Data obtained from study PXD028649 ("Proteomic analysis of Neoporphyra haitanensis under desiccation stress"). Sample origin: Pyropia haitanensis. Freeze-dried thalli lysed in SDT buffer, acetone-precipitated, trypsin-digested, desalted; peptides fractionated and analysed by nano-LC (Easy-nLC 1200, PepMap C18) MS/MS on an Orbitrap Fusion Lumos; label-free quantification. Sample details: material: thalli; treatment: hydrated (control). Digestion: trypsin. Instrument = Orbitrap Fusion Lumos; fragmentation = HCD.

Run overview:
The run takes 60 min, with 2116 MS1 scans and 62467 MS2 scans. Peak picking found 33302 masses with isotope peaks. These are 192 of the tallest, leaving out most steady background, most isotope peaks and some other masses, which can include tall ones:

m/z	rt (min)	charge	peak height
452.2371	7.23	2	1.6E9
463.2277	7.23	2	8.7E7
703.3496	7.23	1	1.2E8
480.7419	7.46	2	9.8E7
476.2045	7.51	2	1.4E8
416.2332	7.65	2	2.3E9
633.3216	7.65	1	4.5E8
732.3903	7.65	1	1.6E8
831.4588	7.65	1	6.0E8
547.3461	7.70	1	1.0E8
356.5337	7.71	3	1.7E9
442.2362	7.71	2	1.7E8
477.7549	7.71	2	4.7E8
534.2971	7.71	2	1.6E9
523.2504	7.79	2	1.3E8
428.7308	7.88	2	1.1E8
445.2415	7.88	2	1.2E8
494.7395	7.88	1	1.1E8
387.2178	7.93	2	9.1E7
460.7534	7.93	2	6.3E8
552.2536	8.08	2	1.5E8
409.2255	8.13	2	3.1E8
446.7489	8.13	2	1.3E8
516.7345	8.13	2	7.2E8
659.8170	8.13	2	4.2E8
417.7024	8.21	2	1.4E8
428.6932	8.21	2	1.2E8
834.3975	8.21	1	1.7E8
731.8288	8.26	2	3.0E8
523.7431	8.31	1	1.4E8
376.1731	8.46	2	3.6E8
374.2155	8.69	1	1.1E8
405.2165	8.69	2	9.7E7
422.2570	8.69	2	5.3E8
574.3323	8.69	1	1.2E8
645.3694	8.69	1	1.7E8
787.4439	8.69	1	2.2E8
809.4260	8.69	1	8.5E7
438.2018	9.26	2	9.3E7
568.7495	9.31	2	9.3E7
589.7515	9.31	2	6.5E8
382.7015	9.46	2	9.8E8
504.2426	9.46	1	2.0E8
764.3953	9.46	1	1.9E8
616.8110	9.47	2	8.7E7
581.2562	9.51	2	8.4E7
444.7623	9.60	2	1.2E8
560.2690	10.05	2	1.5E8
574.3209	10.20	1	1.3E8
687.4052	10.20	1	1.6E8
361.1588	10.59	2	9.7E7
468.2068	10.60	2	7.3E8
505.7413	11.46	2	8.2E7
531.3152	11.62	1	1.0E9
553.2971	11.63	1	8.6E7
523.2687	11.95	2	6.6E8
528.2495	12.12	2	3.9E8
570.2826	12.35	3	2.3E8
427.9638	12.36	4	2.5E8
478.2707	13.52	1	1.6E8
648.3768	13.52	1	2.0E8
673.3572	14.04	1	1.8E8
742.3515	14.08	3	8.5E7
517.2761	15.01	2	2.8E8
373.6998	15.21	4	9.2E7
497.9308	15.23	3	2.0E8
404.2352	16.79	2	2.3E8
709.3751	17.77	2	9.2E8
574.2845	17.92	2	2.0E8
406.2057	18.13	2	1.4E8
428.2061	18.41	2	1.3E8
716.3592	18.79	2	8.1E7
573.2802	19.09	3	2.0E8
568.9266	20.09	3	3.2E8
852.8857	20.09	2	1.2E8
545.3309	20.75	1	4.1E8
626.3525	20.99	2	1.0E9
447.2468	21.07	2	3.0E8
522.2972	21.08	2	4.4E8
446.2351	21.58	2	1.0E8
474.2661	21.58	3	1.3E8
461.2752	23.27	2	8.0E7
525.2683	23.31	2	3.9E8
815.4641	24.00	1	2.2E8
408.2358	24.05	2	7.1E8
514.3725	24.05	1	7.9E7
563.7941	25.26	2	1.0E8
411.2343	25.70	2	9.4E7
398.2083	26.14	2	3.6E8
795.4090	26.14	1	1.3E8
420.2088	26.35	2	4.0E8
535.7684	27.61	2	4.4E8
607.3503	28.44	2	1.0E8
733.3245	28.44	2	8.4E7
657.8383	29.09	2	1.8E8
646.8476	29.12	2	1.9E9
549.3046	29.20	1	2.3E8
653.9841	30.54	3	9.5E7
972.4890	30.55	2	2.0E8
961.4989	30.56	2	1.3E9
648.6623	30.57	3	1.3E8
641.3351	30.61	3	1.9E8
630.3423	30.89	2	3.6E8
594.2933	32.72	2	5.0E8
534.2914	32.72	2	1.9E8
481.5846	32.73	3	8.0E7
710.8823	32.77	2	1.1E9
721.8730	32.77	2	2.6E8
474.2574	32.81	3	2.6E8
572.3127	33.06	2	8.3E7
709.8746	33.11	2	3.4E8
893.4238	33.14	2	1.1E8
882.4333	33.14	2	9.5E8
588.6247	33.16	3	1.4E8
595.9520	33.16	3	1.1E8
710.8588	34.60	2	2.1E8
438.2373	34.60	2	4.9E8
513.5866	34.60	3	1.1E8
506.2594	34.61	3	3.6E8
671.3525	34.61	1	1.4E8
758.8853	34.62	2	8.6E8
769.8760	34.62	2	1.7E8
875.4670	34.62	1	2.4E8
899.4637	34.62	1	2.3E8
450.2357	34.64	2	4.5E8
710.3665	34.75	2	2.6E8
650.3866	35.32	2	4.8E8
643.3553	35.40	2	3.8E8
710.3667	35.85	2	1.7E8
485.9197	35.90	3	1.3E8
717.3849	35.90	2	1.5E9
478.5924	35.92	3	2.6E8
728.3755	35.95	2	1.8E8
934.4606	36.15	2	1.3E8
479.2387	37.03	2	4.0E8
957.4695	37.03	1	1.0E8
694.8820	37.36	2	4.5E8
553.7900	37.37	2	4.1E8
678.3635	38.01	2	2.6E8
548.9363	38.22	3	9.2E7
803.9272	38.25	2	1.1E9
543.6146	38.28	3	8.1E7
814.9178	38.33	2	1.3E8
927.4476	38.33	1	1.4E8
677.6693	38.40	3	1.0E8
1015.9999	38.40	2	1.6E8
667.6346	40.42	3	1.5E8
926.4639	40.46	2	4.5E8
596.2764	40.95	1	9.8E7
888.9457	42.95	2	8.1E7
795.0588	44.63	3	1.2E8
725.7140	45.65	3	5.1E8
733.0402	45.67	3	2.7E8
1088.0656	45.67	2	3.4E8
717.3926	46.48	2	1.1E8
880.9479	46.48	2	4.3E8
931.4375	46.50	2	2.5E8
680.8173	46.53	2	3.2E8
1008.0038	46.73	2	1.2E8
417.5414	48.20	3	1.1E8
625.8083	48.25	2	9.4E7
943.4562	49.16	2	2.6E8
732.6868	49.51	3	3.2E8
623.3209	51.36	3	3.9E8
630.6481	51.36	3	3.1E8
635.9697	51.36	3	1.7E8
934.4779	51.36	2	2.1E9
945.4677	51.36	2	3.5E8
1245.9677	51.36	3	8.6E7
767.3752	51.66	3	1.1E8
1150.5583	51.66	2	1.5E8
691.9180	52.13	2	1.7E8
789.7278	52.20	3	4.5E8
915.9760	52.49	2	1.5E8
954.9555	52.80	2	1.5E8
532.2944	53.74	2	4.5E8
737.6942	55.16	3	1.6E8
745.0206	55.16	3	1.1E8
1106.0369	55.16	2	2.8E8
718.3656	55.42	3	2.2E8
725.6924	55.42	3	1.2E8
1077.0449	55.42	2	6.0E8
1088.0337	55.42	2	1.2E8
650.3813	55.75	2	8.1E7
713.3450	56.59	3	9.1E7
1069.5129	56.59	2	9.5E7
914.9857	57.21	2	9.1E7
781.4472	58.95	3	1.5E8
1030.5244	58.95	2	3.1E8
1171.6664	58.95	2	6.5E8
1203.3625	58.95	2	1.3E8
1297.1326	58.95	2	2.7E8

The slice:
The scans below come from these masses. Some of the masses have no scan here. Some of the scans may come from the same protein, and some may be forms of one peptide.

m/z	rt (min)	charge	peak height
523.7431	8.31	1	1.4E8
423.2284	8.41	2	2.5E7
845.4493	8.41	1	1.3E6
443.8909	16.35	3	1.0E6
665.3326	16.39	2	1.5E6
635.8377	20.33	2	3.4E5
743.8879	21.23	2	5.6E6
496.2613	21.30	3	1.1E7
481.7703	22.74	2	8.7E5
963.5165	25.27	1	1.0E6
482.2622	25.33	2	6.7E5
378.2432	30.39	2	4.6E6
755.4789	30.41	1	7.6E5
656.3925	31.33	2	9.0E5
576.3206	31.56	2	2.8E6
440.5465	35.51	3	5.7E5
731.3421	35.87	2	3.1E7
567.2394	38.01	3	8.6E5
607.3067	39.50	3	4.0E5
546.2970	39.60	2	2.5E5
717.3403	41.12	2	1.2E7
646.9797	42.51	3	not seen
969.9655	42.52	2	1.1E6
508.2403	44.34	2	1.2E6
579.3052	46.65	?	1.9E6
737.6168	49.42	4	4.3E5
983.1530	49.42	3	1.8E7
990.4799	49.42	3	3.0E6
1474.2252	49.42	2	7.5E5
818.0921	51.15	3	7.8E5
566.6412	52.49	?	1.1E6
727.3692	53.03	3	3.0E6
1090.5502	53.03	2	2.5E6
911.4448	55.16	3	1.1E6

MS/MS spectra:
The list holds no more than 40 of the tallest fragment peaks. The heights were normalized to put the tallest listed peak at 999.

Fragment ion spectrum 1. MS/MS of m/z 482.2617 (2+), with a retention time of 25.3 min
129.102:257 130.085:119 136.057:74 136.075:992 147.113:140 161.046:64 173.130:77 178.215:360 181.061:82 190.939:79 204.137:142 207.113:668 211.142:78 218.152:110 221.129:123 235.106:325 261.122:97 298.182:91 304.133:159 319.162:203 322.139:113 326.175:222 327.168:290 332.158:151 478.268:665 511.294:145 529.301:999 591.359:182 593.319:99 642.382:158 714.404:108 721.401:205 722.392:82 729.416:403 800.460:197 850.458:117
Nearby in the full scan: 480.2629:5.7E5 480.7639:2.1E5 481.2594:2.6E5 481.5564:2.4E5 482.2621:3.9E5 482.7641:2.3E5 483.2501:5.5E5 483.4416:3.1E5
Candidate peptides:
  YASLPLN(+0.98)GK - firm
Ions assigned:
  129.102 y1-H2O
  130.085 y1-NH3
  136.075 imm(Y)
  147.113 y1
  204.137 y2
  207.113 a2
  235.106 b2
  304.133 b3-H2O
  319.162 y3
  322.139 b3
  326.175 internal-PLN(+0.98)
  529.301 y5
  642.382 y6
  729.416 y7
  800.460 y8

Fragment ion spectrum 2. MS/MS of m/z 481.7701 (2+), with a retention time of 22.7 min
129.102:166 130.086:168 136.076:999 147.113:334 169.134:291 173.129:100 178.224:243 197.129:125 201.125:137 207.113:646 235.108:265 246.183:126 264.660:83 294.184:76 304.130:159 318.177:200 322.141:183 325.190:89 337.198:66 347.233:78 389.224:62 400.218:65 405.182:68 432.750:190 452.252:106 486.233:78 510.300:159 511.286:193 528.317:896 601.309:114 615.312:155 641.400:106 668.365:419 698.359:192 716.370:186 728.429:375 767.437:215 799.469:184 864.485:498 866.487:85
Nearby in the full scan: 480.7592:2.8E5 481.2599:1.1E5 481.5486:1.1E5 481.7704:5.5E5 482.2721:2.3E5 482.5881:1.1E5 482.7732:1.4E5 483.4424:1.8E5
Compared with scan 1, this peptide measures about 0.98 Da lighter. The peaks in common include that scan's b2, b3 and y1. Shifted by that mass: that scan's y3 to 318.177, y5 to 528.317, y6 to 641.400, y7 to 728.429, y8 to 799.469.
Candidate peptides:
  YASLPLNGK - firm
Ions assigned:
  129.102 y1-H2O
  130.086 y1-NH3
  136.076 imm(Y)
  147.113 y1
  173.129 internal-SL-CO
  201.125 internal-SL
  207.113 a2
  235.108 b2
  264.660 y5++
  304.130 b3-H2O
  318.177 y3
  322.141 b3
  511.286 y5-NH3
  528.317 y5
  641.400 y6
  728.429 y7
  799.469 y8

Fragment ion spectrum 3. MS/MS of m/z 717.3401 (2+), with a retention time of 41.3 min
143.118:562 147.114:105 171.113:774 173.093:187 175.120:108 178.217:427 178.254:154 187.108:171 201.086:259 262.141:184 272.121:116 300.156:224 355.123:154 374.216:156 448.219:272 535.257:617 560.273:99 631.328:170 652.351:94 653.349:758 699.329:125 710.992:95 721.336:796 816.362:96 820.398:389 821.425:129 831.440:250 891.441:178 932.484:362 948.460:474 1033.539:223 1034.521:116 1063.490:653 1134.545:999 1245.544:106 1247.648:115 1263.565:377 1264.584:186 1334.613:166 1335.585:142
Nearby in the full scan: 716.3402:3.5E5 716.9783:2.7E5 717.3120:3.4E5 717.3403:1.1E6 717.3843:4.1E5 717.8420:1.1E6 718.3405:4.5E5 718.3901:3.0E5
Candidate peptides:
  VAEADGAVWSWDK - firm
Ions assigned:
  143.118 a2
  147.114 y1
  171.113 b2
  173.093 internal-AE-CO
  201.086 internal-AE
  262.141 y2
  300.156 b3
  448.219 y3
  535.257 y4
  721.336 y5
  820.398 y6
  891.441 y7
  948.460 y8
  1063.490 y9
  1245.544 y11-H2O
  1263.565 y11
  1334.613 y12

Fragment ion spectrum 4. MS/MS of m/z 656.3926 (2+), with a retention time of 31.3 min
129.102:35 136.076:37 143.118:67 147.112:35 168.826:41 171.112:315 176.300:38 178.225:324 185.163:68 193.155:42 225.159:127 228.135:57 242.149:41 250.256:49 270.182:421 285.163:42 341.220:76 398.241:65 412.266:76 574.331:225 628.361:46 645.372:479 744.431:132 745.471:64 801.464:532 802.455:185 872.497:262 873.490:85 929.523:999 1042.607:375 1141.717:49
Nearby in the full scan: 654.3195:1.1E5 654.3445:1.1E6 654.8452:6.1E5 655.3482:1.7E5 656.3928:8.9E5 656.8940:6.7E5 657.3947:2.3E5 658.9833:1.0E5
Candidate peptides:
  VAVLGAGVAGATVAR - firm
Ions assigned:
  143.118 a2
  171.112 b2
  228.135 internal-AGV
  242.149 internal-LGA
  270.182 b3
  341.220 internal-AVLG
  574.331 y6
  645.372 y7
  744.431 y8
  801.464 y9
  872.497 y10
  929.523 y11
  1042.607 y12

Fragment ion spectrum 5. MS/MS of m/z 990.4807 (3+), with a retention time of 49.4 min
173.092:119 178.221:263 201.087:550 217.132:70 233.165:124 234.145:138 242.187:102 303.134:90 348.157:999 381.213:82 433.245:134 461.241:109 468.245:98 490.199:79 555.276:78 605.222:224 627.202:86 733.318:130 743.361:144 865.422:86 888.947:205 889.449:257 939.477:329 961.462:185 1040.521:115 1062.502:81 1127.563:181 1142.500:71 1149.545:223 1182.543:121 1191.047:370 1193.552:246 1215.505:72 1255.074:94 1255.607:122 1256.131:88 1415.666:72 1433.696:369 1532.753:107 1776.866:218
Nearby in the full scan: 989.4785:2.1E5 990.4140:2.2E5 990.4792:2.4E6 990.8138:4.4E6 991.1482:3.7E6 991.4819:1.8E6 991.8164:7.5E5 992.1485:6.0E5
Candidate peptides: unassigned

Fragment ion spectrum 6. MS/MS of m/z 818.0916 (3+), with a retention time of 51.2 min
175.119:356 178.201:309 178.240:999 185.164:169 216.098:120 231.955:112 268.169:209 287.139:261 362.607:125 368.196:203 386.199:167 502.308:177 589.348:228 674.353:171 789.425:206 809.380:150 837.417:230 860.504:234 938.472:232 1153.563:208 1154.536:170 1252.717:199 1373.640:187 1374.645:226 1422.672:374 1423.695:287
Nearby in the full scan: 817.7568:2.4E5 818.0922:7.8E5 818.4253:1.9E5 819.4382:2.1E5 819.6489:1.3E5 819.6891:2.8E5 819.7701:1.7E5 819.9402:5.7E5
Candidate peptides:
  SAGAVLPAVVNVGYNTTYGDVVER with an M+1 precursor - good
Ions assigned:
  175.119 y1
  216.098 b3
  268.169 internal-PAV
  287.139 b4
  368.196 b5-H2O
  386.199 b5
  502.308 y4
  674.353 y6
  837.417 y7
  938.472 y8
  1153.563 y10
  1373.640 y12
  1374.645 y12 iso1

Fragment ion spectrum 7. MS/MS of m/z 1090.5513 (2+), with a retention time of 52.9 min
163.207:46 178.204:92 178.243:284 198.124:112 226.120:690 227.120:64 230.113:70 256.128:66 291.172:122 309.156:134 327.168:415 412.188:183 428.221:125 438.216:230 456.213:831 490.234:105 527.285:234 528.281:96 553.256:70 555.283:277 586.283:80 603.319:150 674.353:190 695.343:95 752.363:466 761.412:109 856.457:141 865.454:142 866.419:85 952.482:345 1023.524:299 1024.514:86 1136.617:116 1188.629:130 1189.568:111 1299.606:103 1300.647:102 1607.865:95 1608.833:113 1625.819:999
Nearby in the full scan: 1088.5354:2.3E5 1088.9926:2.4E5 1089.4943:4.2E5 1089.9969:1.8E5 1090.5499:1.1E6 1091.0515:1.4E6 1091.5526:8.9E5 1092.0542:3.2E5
Candidate peptides:
  PQTEVPGTAYLASIGAADFSGK - firm
Ions assigned:
  198.124 a2
  226.120 b2
  227.120 b2 iso1
  291.172 y3
  309.156 b3-H2O
  327.168 b3
  428.221 a4
  456.213 b4
  490.234 internal-PGTAY
  527.285 a5
  553.256 y5
  555.283 b5
  603.319 internal-PGTAYL
  695.343 y7
  752.363 y8
  865.454 y9
  952.482 y10
  1023.524 y11
  1136.617 y12
  1608.833 y17-NH3
  1625.819 y17

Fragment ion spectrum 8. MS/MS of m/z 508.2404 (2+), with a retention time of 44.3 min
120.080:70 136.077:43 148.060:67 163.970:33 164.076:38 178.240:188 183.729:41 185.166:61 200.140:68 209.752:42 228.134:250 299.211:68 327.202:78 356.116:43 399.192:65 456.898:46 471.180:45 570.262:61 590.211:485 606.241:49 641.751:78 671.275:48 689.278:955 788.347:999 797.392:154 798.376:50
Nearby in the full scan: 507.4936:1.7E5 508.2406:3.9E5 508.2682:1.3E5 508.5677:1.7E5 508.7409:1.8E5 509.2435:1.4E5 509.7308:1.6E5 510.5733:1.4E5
Candidate peptides:
  GGIVVSFDAE plus a sodium ion in place of a proton (+21.982 Da), site not determined - good
Ions assigned:
  120.080 imm(F)
  148.060 y1
  200.140 a3
  228.134 b3
  299.211 a4
  327.202 b4
  590.211 y5
  671.275 y6-H2O
  689.278 y6
  788.347 y7
  797.392 b8

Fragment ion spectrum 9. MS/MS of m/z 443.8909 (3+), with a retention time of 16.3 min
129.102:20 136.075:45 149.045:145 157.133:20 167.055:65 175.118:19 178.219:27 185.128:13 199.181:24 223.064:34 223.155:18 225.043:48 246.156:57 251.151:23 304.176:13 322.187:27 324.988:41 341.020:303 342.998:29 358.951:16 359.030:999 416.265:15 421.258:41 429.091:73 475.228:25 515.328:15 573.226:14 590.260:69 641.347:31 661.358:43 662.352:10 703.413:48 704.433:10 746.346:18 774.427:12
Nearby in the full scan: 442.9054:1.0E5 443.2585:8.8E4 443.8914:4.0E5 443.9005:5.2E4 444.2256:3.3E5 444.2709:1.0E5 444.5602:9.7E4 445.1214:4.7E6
Candidate peptides:
  HIAVYGVDNDAR - firm
Ions assigned:
  136.075 imm(Y)
  175.118 y1
  223.155 a2
  246.156 y2
  251.151 b2
  304.176 b3-H2O
  322.187 b3
  421.258 b4
  475.228 y4
  573.226 y5-NH3
  590.260 y5
  641.347 b6
  746.346 y7

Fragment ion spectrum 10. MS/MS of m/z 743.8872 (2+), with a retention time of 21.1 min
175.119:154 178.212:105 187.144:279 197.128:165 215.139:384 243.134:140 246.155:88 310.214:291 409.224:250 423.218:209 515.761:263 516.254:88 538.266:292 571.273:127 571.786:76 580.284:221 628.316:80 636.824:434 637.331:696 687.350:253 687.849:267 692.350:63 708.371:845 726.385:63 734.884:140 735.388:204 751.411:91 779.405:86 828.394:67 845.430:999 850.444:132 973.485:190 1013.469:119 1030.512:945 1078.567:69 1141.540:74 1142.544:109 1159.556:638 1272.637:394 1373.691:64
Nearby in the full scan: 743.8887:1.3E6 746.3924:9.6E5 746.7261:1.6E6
Candidate peptides:
  LTLEGQHAVEYAR - firm
Ions assigned:
  175.119 y1
  187.144 a2
  197.128 b2-H2O
  215.139 b2
  243.134 internal-LE
  246.155 y2
  310.214 b3-H2O
  409.224 y3
  423.218 y7++
  515.761 y9++
  538.266 y4
  571.273 y10-H2O++
  580.284 y10++
  628.316 y11-NH3++
  636.824 y11++
  637.331 y5
  687.350 y12++
  687.849 y12++ iso1
  708.371 y6
  734.884 precursor-H2O++
  735.388 precursor-NH3++
  751.411 a7
  779.405 b7
  828.394 y7-NH3
  845.430 y7
  850.444 b8
  973.485 y8
  1013.469 y9-NH3
  1030.512 y9
  1078.567 b10
  1141.540 y10-H2O
  1142.544 y10-NH3
  1159.556 y10
  1272.637 y11
  1373.691 y12

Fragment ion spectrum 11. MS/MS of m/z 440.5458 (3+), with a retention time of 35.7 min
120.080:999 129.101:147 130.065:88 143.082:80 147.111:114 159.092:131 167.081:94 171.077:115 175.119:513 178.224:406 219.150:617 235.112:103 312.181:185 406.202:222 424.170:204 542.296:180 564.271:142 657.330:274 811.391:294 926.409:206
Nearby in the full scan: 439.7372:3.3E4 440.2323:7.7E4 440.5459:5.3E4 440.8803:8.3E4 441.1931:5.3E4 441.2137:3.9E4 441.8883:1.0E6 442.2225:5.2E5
Candidate peptides:
  FVFDGPDMVHR - good
Ions assigned:
  120.080 imm(F)
  175.119 y1
  219.150 a2
  312.181 y2
  406.202 y7++
  542.296 y4
  657.330 y5
  811.391 y7
  926.409 y8

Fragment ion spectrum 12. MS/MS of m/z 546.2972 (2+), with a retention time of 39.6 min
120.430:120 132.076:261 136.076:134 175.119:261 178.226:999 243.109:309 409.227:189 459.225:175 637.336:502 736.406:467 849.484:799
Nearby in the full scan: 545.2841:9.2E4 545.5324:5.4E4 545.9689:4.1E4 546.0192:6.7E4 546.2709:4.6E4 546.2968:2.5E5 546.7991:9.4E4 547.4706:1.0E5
Candidate peptides:
  NQLVLDFSR - firm
Ions assigned:
  175.119 y1
  243.109 b2
  409.227 y3
  637.336 y5
  736.406 y6
  849.484 y7

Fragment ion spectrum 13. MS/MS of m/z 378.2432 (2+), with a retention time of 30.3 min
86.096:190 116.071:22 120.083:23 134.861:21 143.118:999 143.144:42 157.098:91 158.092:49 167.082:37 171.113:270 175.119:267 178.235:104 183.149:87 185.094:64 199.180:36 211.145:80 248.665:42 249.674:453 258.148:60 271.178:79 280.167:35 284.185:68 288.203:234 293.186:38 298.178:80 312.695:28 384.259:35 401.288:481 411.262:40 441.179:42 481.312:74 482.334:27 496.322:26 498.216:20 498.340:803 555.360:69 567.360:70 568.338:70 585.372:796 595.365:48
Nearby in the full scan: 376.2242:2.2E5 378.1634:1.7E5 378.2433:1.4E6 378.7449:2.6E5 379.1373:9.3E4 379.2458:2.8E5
Candidate peptides:
  GLSPLLR - good
Ions assigned:
  86.096 imm(L/I)
  143.118 a2
  157.098 internal-SP-CO
  158.092 y1-NH3
  167.082 internal-SP-H2O
  171.113 b2
  175.119 y1
  183.149 internal-PL-CO
  185.094 internal-SP
  211.145 internal-PL
  249.674 y4++
  258.148 b3
  271.178 y2-NH3
  280.167 internal-LSP-H2O
  284.185 y5-H2O++
  288.203 y2
  298.178 internal-LSP
  384.259 y3-NH3
  401.288 y3
  411.262 internal-LSPL
  481.312 y4-NH3
  498.340 y4
  567.360 y5-H2O
  585.372 y5

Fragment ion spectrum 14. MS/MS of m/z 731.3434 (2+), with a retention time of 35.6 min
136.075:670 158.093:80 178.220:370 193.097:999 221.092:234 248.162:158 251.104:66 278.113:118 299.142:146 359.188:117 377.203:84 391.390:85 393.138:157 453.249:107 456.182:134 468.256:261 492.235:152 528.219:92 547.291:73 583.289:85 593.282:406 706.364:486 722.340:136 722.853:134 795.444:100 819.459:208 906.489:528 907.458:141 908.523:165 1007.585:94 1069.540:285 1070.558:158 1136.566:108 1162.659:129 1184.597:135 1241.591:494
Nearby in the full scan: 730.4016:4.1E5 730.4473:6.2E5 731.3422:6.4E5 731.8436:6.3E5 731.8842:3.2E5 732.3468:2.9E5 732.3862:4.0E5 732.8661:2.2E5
Candidate peptides:
  GYGDYSILTDETK - firm
Ions assigned:
  136.075 imm(Y)
  193.097 a2
  221.092 b2
  248.162 y2
  251.104 internal-YS
  278.113 b3
  359.188 y3-H2O
  377.203 y3
  393.138 b4
  492.235 y4
  593.282 y5
  706.364 y6
  722.340 precursor-H2O++
  819.459 y7
  906.489 y8
  1069.540 y9
  1241.591 y11

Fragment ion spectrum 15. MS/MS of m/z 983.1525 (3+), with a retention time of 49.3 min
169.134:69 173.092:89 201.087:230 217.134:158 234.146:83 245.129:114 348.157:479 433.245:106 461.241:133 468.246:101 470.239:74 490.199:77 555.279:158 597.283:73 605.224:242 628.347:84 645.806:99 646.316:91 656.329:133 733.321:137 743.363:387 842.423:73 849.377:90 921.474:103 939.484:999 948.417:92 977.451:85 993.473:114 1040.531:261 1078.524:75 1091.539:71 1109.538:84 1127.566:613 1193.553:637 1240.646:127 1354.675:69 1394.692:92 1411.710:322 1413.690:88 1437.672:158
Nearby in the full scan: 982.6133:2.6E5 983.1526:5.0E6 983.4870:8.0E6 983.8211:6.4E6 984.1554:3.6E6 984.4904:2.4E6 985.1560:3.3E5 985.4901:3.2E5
Candidate peptides:
  AEFIKPYNDDPFVGNLSTPVSTSSFSK - firm
Ions assigned:
  173.092 a2
  201.087 b2
  217.134 internal-PF-CO
  234.146 y2
  245.129 internal-PF
  348.157 b3
  433.245 a4
  461.241 b4
  468.246 y4
  470.239 y9++
  555.279 y5
  597.283 b10++
  605.224 internal-PYNDD
  628.347 internal-PFVGNL
  645.806 b11++
  656.329 y6
  743.363 y7
  842.423 y8
  921.474 y9-H2O
  939.484 y9
  1040.531 y10
  1078.524 b9
  1109.538 y11-H2O
  1127.566 y11
  1193.553 b10
  1240.646 y12
  1354.675 y13
  1394.692 y14-NH3
  1411.710 y14
  1437.672 b12

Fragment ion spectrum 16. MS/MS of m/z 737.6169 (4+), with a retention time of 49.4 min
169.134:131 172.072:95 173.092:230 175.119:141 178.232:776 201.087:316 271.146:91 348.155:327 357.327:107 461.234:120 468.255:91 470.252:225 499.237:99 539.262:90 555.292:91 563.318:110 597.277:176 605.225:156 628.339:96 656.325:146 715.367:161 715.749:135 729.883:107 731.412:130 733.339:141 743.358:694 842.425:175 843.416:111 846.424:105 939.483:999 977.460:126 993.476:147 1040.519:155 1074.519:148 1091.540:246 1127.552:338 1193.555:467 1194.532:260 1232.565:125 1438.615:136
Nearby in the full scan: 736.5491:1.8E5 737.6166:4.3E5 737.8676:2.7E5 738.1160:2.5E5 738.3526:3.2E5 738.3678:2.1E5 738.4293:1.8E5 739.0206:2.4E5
The same neutral mass as scan 15, in a different charge state and at about the same time. Recurring here: that scan's b10, b10++, y6, y7, y8, y9, y10 and y11.
Candidate peptides:
  AEFIKPYNDDPFVGNLSTPVSTSSFSK - good
Ions assigned:
  172.072 internal-GN
  173.092 a2
  201.087 b2
  348.155 b3
  461.234 b4
  597.277 b10++
  656.325 y6
  743.358 y7
  842.425 y8
  939.483 y9
  1040.519 y10
  1127.552 y11
  1193.555 b10

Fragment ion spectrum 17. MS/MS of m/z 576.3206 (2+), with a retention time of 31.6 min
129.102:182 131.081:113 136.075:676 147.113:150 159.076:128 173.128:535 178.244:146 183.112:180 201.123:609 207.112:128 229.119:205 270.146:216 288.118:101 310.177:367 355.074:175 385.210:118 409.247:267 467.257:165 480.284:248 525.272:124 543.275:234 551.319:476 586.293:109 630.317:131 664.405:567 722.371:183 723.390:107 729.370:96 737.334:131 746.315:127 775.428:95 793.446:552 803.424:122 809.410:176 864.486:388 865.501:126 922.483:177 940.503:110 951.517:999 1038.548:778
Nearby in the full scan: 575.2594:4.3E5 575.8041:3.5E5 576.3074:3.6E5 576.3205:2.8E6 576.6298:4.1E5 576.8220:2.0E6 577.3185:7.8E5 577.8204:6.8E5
Candidate peptides:
  LSSAELAAVYK - firm
Ions assigned:
  129.102 y1-H2O
  131.081 internal-SA-CO
  136.075 imm(Y)
  147.113 y1
  159.076 internal-SA
  173.128 a2
  183.112 b2-H2O
  201.123 b2
  270.146 b3-H2O
  288.118 internal-SAE
  310.177 y2
  385.210 internal-AELA
  409.247 y3
  467.257 y9-H2O++
  480.284 y4
  551.319 y5
  664.405 y6
  793.446 y7
  864.486 y8
  951.517 y9
  1038.548 y10

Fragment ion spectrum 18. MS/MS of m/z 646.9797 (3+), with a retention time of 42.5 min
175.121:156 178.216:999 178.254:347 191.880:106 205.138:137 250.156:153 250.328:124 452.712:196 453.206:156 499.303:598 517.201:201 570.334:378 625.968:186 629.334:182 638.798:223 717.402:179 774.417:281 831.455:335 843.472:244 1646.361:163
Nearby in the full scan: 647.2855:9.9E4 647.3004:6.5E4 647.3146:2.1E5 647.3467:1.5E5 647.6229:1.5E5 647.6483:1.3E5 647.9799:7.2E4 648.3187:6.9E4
Candidate peptides:
  YGLDATSVGDEGGFAPNIR - good
Ions assigned:
  175.121 y1
  250.156 y4++
  499.303 y4
  570.334 y5
  717.402 y6
  774.417 y7
  831.455 y8

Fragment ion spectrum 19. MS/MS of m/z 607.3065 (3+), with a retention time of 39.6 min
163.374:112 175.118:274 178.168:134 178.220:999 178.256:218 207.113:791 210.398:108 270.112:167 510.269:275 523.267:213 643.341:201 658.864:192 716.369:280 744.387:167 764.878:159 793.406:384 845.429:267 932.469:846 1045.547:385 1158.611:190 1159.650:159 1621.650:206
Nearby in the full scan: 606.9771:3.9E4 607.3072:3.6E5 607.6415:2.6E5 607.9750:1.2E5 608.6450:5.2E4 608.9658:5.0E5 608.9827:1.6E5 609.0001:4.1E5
Candidate peptides:
  AYGPDGTLLSTTHSMLR - firm
Ions assigned:
  175.118 y1
  207.113 a2
  270.112 internal-GPD
  510.269 y14+++
  523.267 y9++
  643.341 y5
  658.864 y12++
  716.369 y13++
  744.387 y6
  764.878 y14++
  793.406 y15++
  845.429 y7
  932.469 y8
  1045.547 y9
  1158.611 y10

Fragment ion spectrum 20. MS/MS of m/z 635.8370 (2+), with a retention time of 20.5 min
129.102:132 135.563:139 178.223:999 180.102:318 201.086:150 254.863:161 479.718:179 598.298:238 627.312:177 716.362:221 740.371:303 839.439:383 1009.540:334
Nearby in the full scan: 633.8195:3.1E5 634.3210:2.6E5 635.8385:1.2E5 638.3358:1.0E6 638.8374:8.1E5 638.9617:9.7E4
Candidate peptides:
  LM(+15.99)AVVAAPNPDR with an M+1 precursor - good
Ions assigned:
  598.298 y5
  740.371 y7
  839.439 y8
  1009.540 y10

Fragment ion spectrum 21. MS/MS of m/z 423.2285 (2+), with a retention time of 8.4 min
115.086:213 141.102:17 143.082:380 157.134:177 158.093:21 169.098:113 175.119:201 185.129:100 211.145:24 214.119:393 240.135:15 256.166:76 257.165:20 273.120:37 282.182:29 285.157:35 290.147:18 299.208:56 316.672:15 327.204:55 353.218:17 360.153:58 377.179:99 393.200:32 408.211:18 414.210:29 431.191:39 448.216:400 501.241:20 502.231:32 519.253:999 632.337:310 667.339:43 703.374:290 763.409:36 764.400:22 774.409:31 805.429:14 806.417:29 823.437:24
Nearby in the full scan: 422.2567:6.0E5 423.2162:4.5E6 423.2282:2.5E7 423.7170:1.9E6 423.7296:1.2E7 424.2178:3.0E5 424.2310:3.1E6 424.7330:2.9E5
Candidate peptides:
  AAALAASDR - firm
Ions assigned:
  115.086 a2
  143.082 b2
  157.134 internal-AL-CO
  158.093 y1-NH3
  175.119 y1
  185.129 internal-AL
  214.119 b3
  256.166 internal-AAL
  273.120 y2-NH3
  290.147 y2
  299.208 a4
  316.672 y6++
  327.204 b4
  360.153 y3-NH3
  377.179 y3
  431.191 y4-NH3
  448.216 y4
  501.241 y5-H2O
  502.231 y5-NH3
  519.253 y5
  632.337 y6
  703.374 y7
  774.409 y8

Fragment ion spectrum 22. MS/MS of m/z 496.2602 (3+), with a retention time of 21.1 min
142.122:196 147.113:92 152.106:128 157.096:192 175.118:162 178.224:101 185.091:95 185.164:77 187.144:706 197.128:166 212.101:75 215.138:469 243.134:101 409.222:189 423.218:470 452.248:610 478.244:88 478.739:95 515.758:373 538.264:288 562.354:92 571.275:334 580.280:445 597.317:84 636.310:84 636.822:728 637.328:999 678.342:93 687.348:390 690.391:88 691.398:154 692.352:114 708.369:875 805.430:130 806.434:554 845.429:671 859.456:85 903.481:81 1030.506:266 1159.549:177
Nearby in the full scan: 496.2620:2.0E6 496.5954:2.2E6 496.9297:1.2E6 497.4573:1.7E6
The same neutral mass as scan 10, at another charge and at about the same time. Recurring here: scan 10's y7, y7++, y9, y9++, y10, y10++, y11++ and y12++.
Candidate peptides:
  LTLEGQHAVEYAR - firm
Ions assigned:
  175.118 y1
  187.144 a2
  197.128 b2-H2O
  215.138 b2
  243.134 internal-LE
  409.222 y3
  423.218 y7++
  478.244 y8-H2O++
  478.739 y8-NH3++
  515.758 y9++
  538.264 y4
  571.275 y10-H2O++
  580.280 y10++
  636.822 y11++
  637.328 y5
  678.342 y12-H2O++
  687.348 y12++
  708.369 y6
  845.429 y7
  1030.506 y9
  1159.549 y10

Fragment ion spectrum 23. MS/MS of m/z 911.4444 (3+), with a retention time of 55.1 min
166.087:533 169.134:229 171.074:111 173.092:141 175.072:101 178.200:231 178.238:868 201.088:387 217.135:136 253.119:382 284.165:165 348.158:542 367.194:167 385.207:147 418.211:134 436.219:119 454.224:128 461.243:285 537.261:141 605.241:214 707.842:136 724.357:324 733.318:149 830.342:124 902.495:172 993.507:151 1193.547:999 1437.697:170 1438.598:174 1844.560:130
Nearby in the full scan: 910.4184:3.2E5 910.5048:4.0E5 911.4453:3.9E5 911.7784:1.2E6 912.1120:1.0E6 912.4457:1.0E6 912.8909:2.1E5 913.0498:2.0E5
Against scan 15, this peptide measures about 215.12 Da lighter. Shared peaks include scan 15's b2, b3, b4 and b10. Moved by the same mass: scan 15's y4 to 253.119 (y2 here), y9 to 724.357 (y7 here).
Candidate peptides:
  AEFIKPYNDDPFVGNLSTPVSTSSF - good
Ions assigned:
  166.087 y1
  173.092 a2
  175.072 internal-SS
  201.088 b2
  253.119 y2
  284.165 internal-PVS
  348.158 b3
  418.211 internal-FVGN
  461.243 b4
  724.357 y7
  1193.547 b10

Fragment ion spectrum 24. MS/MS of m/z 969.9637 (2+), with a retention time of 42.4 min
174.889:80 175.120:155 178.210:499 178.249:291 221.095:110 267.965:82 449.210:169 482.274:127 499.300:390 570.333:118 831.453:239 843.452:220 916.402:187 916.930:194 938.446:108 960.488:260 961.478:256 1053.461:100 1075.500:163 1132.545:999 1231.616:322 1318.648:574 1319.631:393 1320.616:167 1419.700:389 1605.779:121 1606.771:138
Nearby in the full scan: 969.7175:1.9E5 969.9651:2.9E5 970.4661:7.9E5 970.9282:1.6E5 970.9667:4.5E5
The same neutral mass as scan 18, in a different charge state and at about the same time. Recurring here: scan 18's y1, y4, y5 and y8.
Candidate peptides:
  YGLDATSVGDEGGFAPNIR - firm
Ions assigned:
  175.120 y1
  221.095 b2
  449.210 b4
  482.274 y4-NH3
  499.300 y4
  570.333 y5
  831.453 y8
  960.488 y9
  1075.500 y10
  1132.545 y11
  1231.616 y12
  1318.648 y13
  1419.700 y14
  1605.779 y16
  1606.771 y16 iso1

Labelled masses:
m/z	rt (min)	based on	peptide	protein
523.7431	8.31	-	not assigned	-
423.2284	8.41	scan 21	AAALAASDR	Uncharacterized protein (A0ACC3BJ52)
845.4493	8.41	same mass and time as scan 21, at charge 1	AAALAASDR	Uncharacterized protein (A0ACC3BJ52)
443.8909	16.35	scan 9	HIAVYGVDNDAR	Uncharacterized protein (A0ACC3CG87)
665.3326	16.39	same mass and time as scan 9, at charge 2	HIAVYGVDNDAR	Uncharacterized protein (A0ACC3CG87)
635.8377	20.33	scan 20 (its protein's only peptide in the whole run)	LM(+15.99)AVVAAPNPDR with an M+1 precursor	Uncharacterized protein (A0ACC3C060) (rests on one peptide)
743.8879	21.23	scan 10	LTLEGQHAVEYAR	Uncharacterized protein (A0ACC3BJ52)
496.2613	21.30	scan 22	LTLEGQHAVEYAR	Uncharacterized protein (A0ACC3BJ52)
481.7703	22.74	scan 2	YASLPLNGK	Uncharacterized protein (A0ACC3CG87)
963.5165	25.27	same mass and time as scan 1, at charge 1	YASLPLN(+0.98)GK	Uncharacterized protein (A0ACC3CG87)
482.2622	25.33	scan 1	YASLPLN(+0.98)GK	Uncharacterized protein (A0ACC3CG87)
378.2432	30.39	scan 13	GLSPLLR	psaL
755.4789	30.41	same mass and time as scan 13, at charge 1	GLSPLLR	psaL
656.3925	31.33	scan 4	VAVLGAGVAGATVAR	Uncharacterized protein (A0ACC3C9P7)
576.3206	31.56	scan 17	LSSAELAAVYK	Uncharacterized protein (A0ACC3C1X4)
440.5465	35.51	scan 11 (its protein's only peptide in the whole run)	FVFDGPDMVHR	Uncharacterized protein (A0ACC3C9T3) (rests on one peptide)
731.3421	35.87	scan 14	GYGDYSILTDETK	Uncharacterized protein (A0ACC3BJ52)
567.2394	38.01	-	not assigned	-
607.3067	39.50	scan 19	AYGPDGTLLSTTHSMLR	Uncharacterized protein (A0ACC3BKH0)
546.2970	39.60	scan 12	NQLVLDFSR	Uncharacterized protein (A0ACC3BTA2)
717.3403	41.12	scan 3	VAEADGAVWSWDK	Uncharacterized protein (A0ACC3BJ52)
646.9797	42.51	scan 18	YGLDATSVGDEGGFAPNIR	Uncharacterized protein (A0ACC3C1X4)
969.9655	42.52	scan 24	YGLDATSVGDEGGFAPNIR	Uncharacterized protein (A0ACC3C1X4)
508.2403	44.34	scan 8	GGIVVSFDAE with a sodium ion in place of a proton (+21.982 Da) (unlocalised)	Uncharacterized protein (A0ACC3BJ52)
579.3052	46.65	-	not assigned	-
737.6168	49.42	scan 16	AEFIKPYNDDPFVGNLSTPVSTSSFSK	psaL
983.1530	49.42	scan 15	AEFIKPYNDDPFVGNLSTPVSTSSFSK	psaL
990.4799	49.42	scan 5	not assigned	-
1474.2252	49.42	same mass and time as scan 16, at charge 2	AEFIKPYNDDPFVGNLSTPVSTSSFSK	psaL
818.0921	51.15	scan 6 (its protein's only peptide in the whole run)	SAGAVLPAVVNVGYNTTYGDVVER with an M+1 precursor	Uncharacterized protein (A0ACC3C711) (rests on one peptide)
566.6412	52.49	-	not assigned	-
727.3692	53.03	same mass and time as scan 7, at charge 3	PQTEVPGTAYLASIGAADFSGK	Uncharacterized protein (A0ACC3BJ52)
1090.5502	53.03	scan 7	PQTEVPGTAYLASIGAADFSGK	Uncharacterized protein (A0ACC3BJ52)
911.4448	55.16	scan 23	AEFIKPYNDDPFVGNLSTPVSTSSF	psaL

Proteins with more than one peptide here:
- Scans 1, 2 and 9: 2 peptides of Uncharacterized protein (I4F81_011422, A0ACC3CG87, Pyropia yezoensis). These scans cover residues 61-69 and 342-353 of its 415 residues.
- Scans 3, 7, 8, 10, 14, 21 and 22: 6 peptides of Uncharacterized protein (I4F81_000395, A0ACC3BJ52, Pyropia yezoensis). These scans cover residues 41-53, 118-130, 165-173, 192-204, 221-242 and 290-299 of its 299 residues.
- Scans 13, 15, 16 and 23: 3 peptides of Photosystem I reaction center subunit XI (psaL, M9PQN2, Pyropia haitanensis). These scans cover residues 2-28 and 40-46 of its 153 residues.
- Scans 17, 18 and 24: 2 peptides of Uncharacterized protein (I4F81_006518, A0ACC3C1X4, Pyropia yezoensis). These scans cover residues 215-233 and 287-297 of its 451 residues.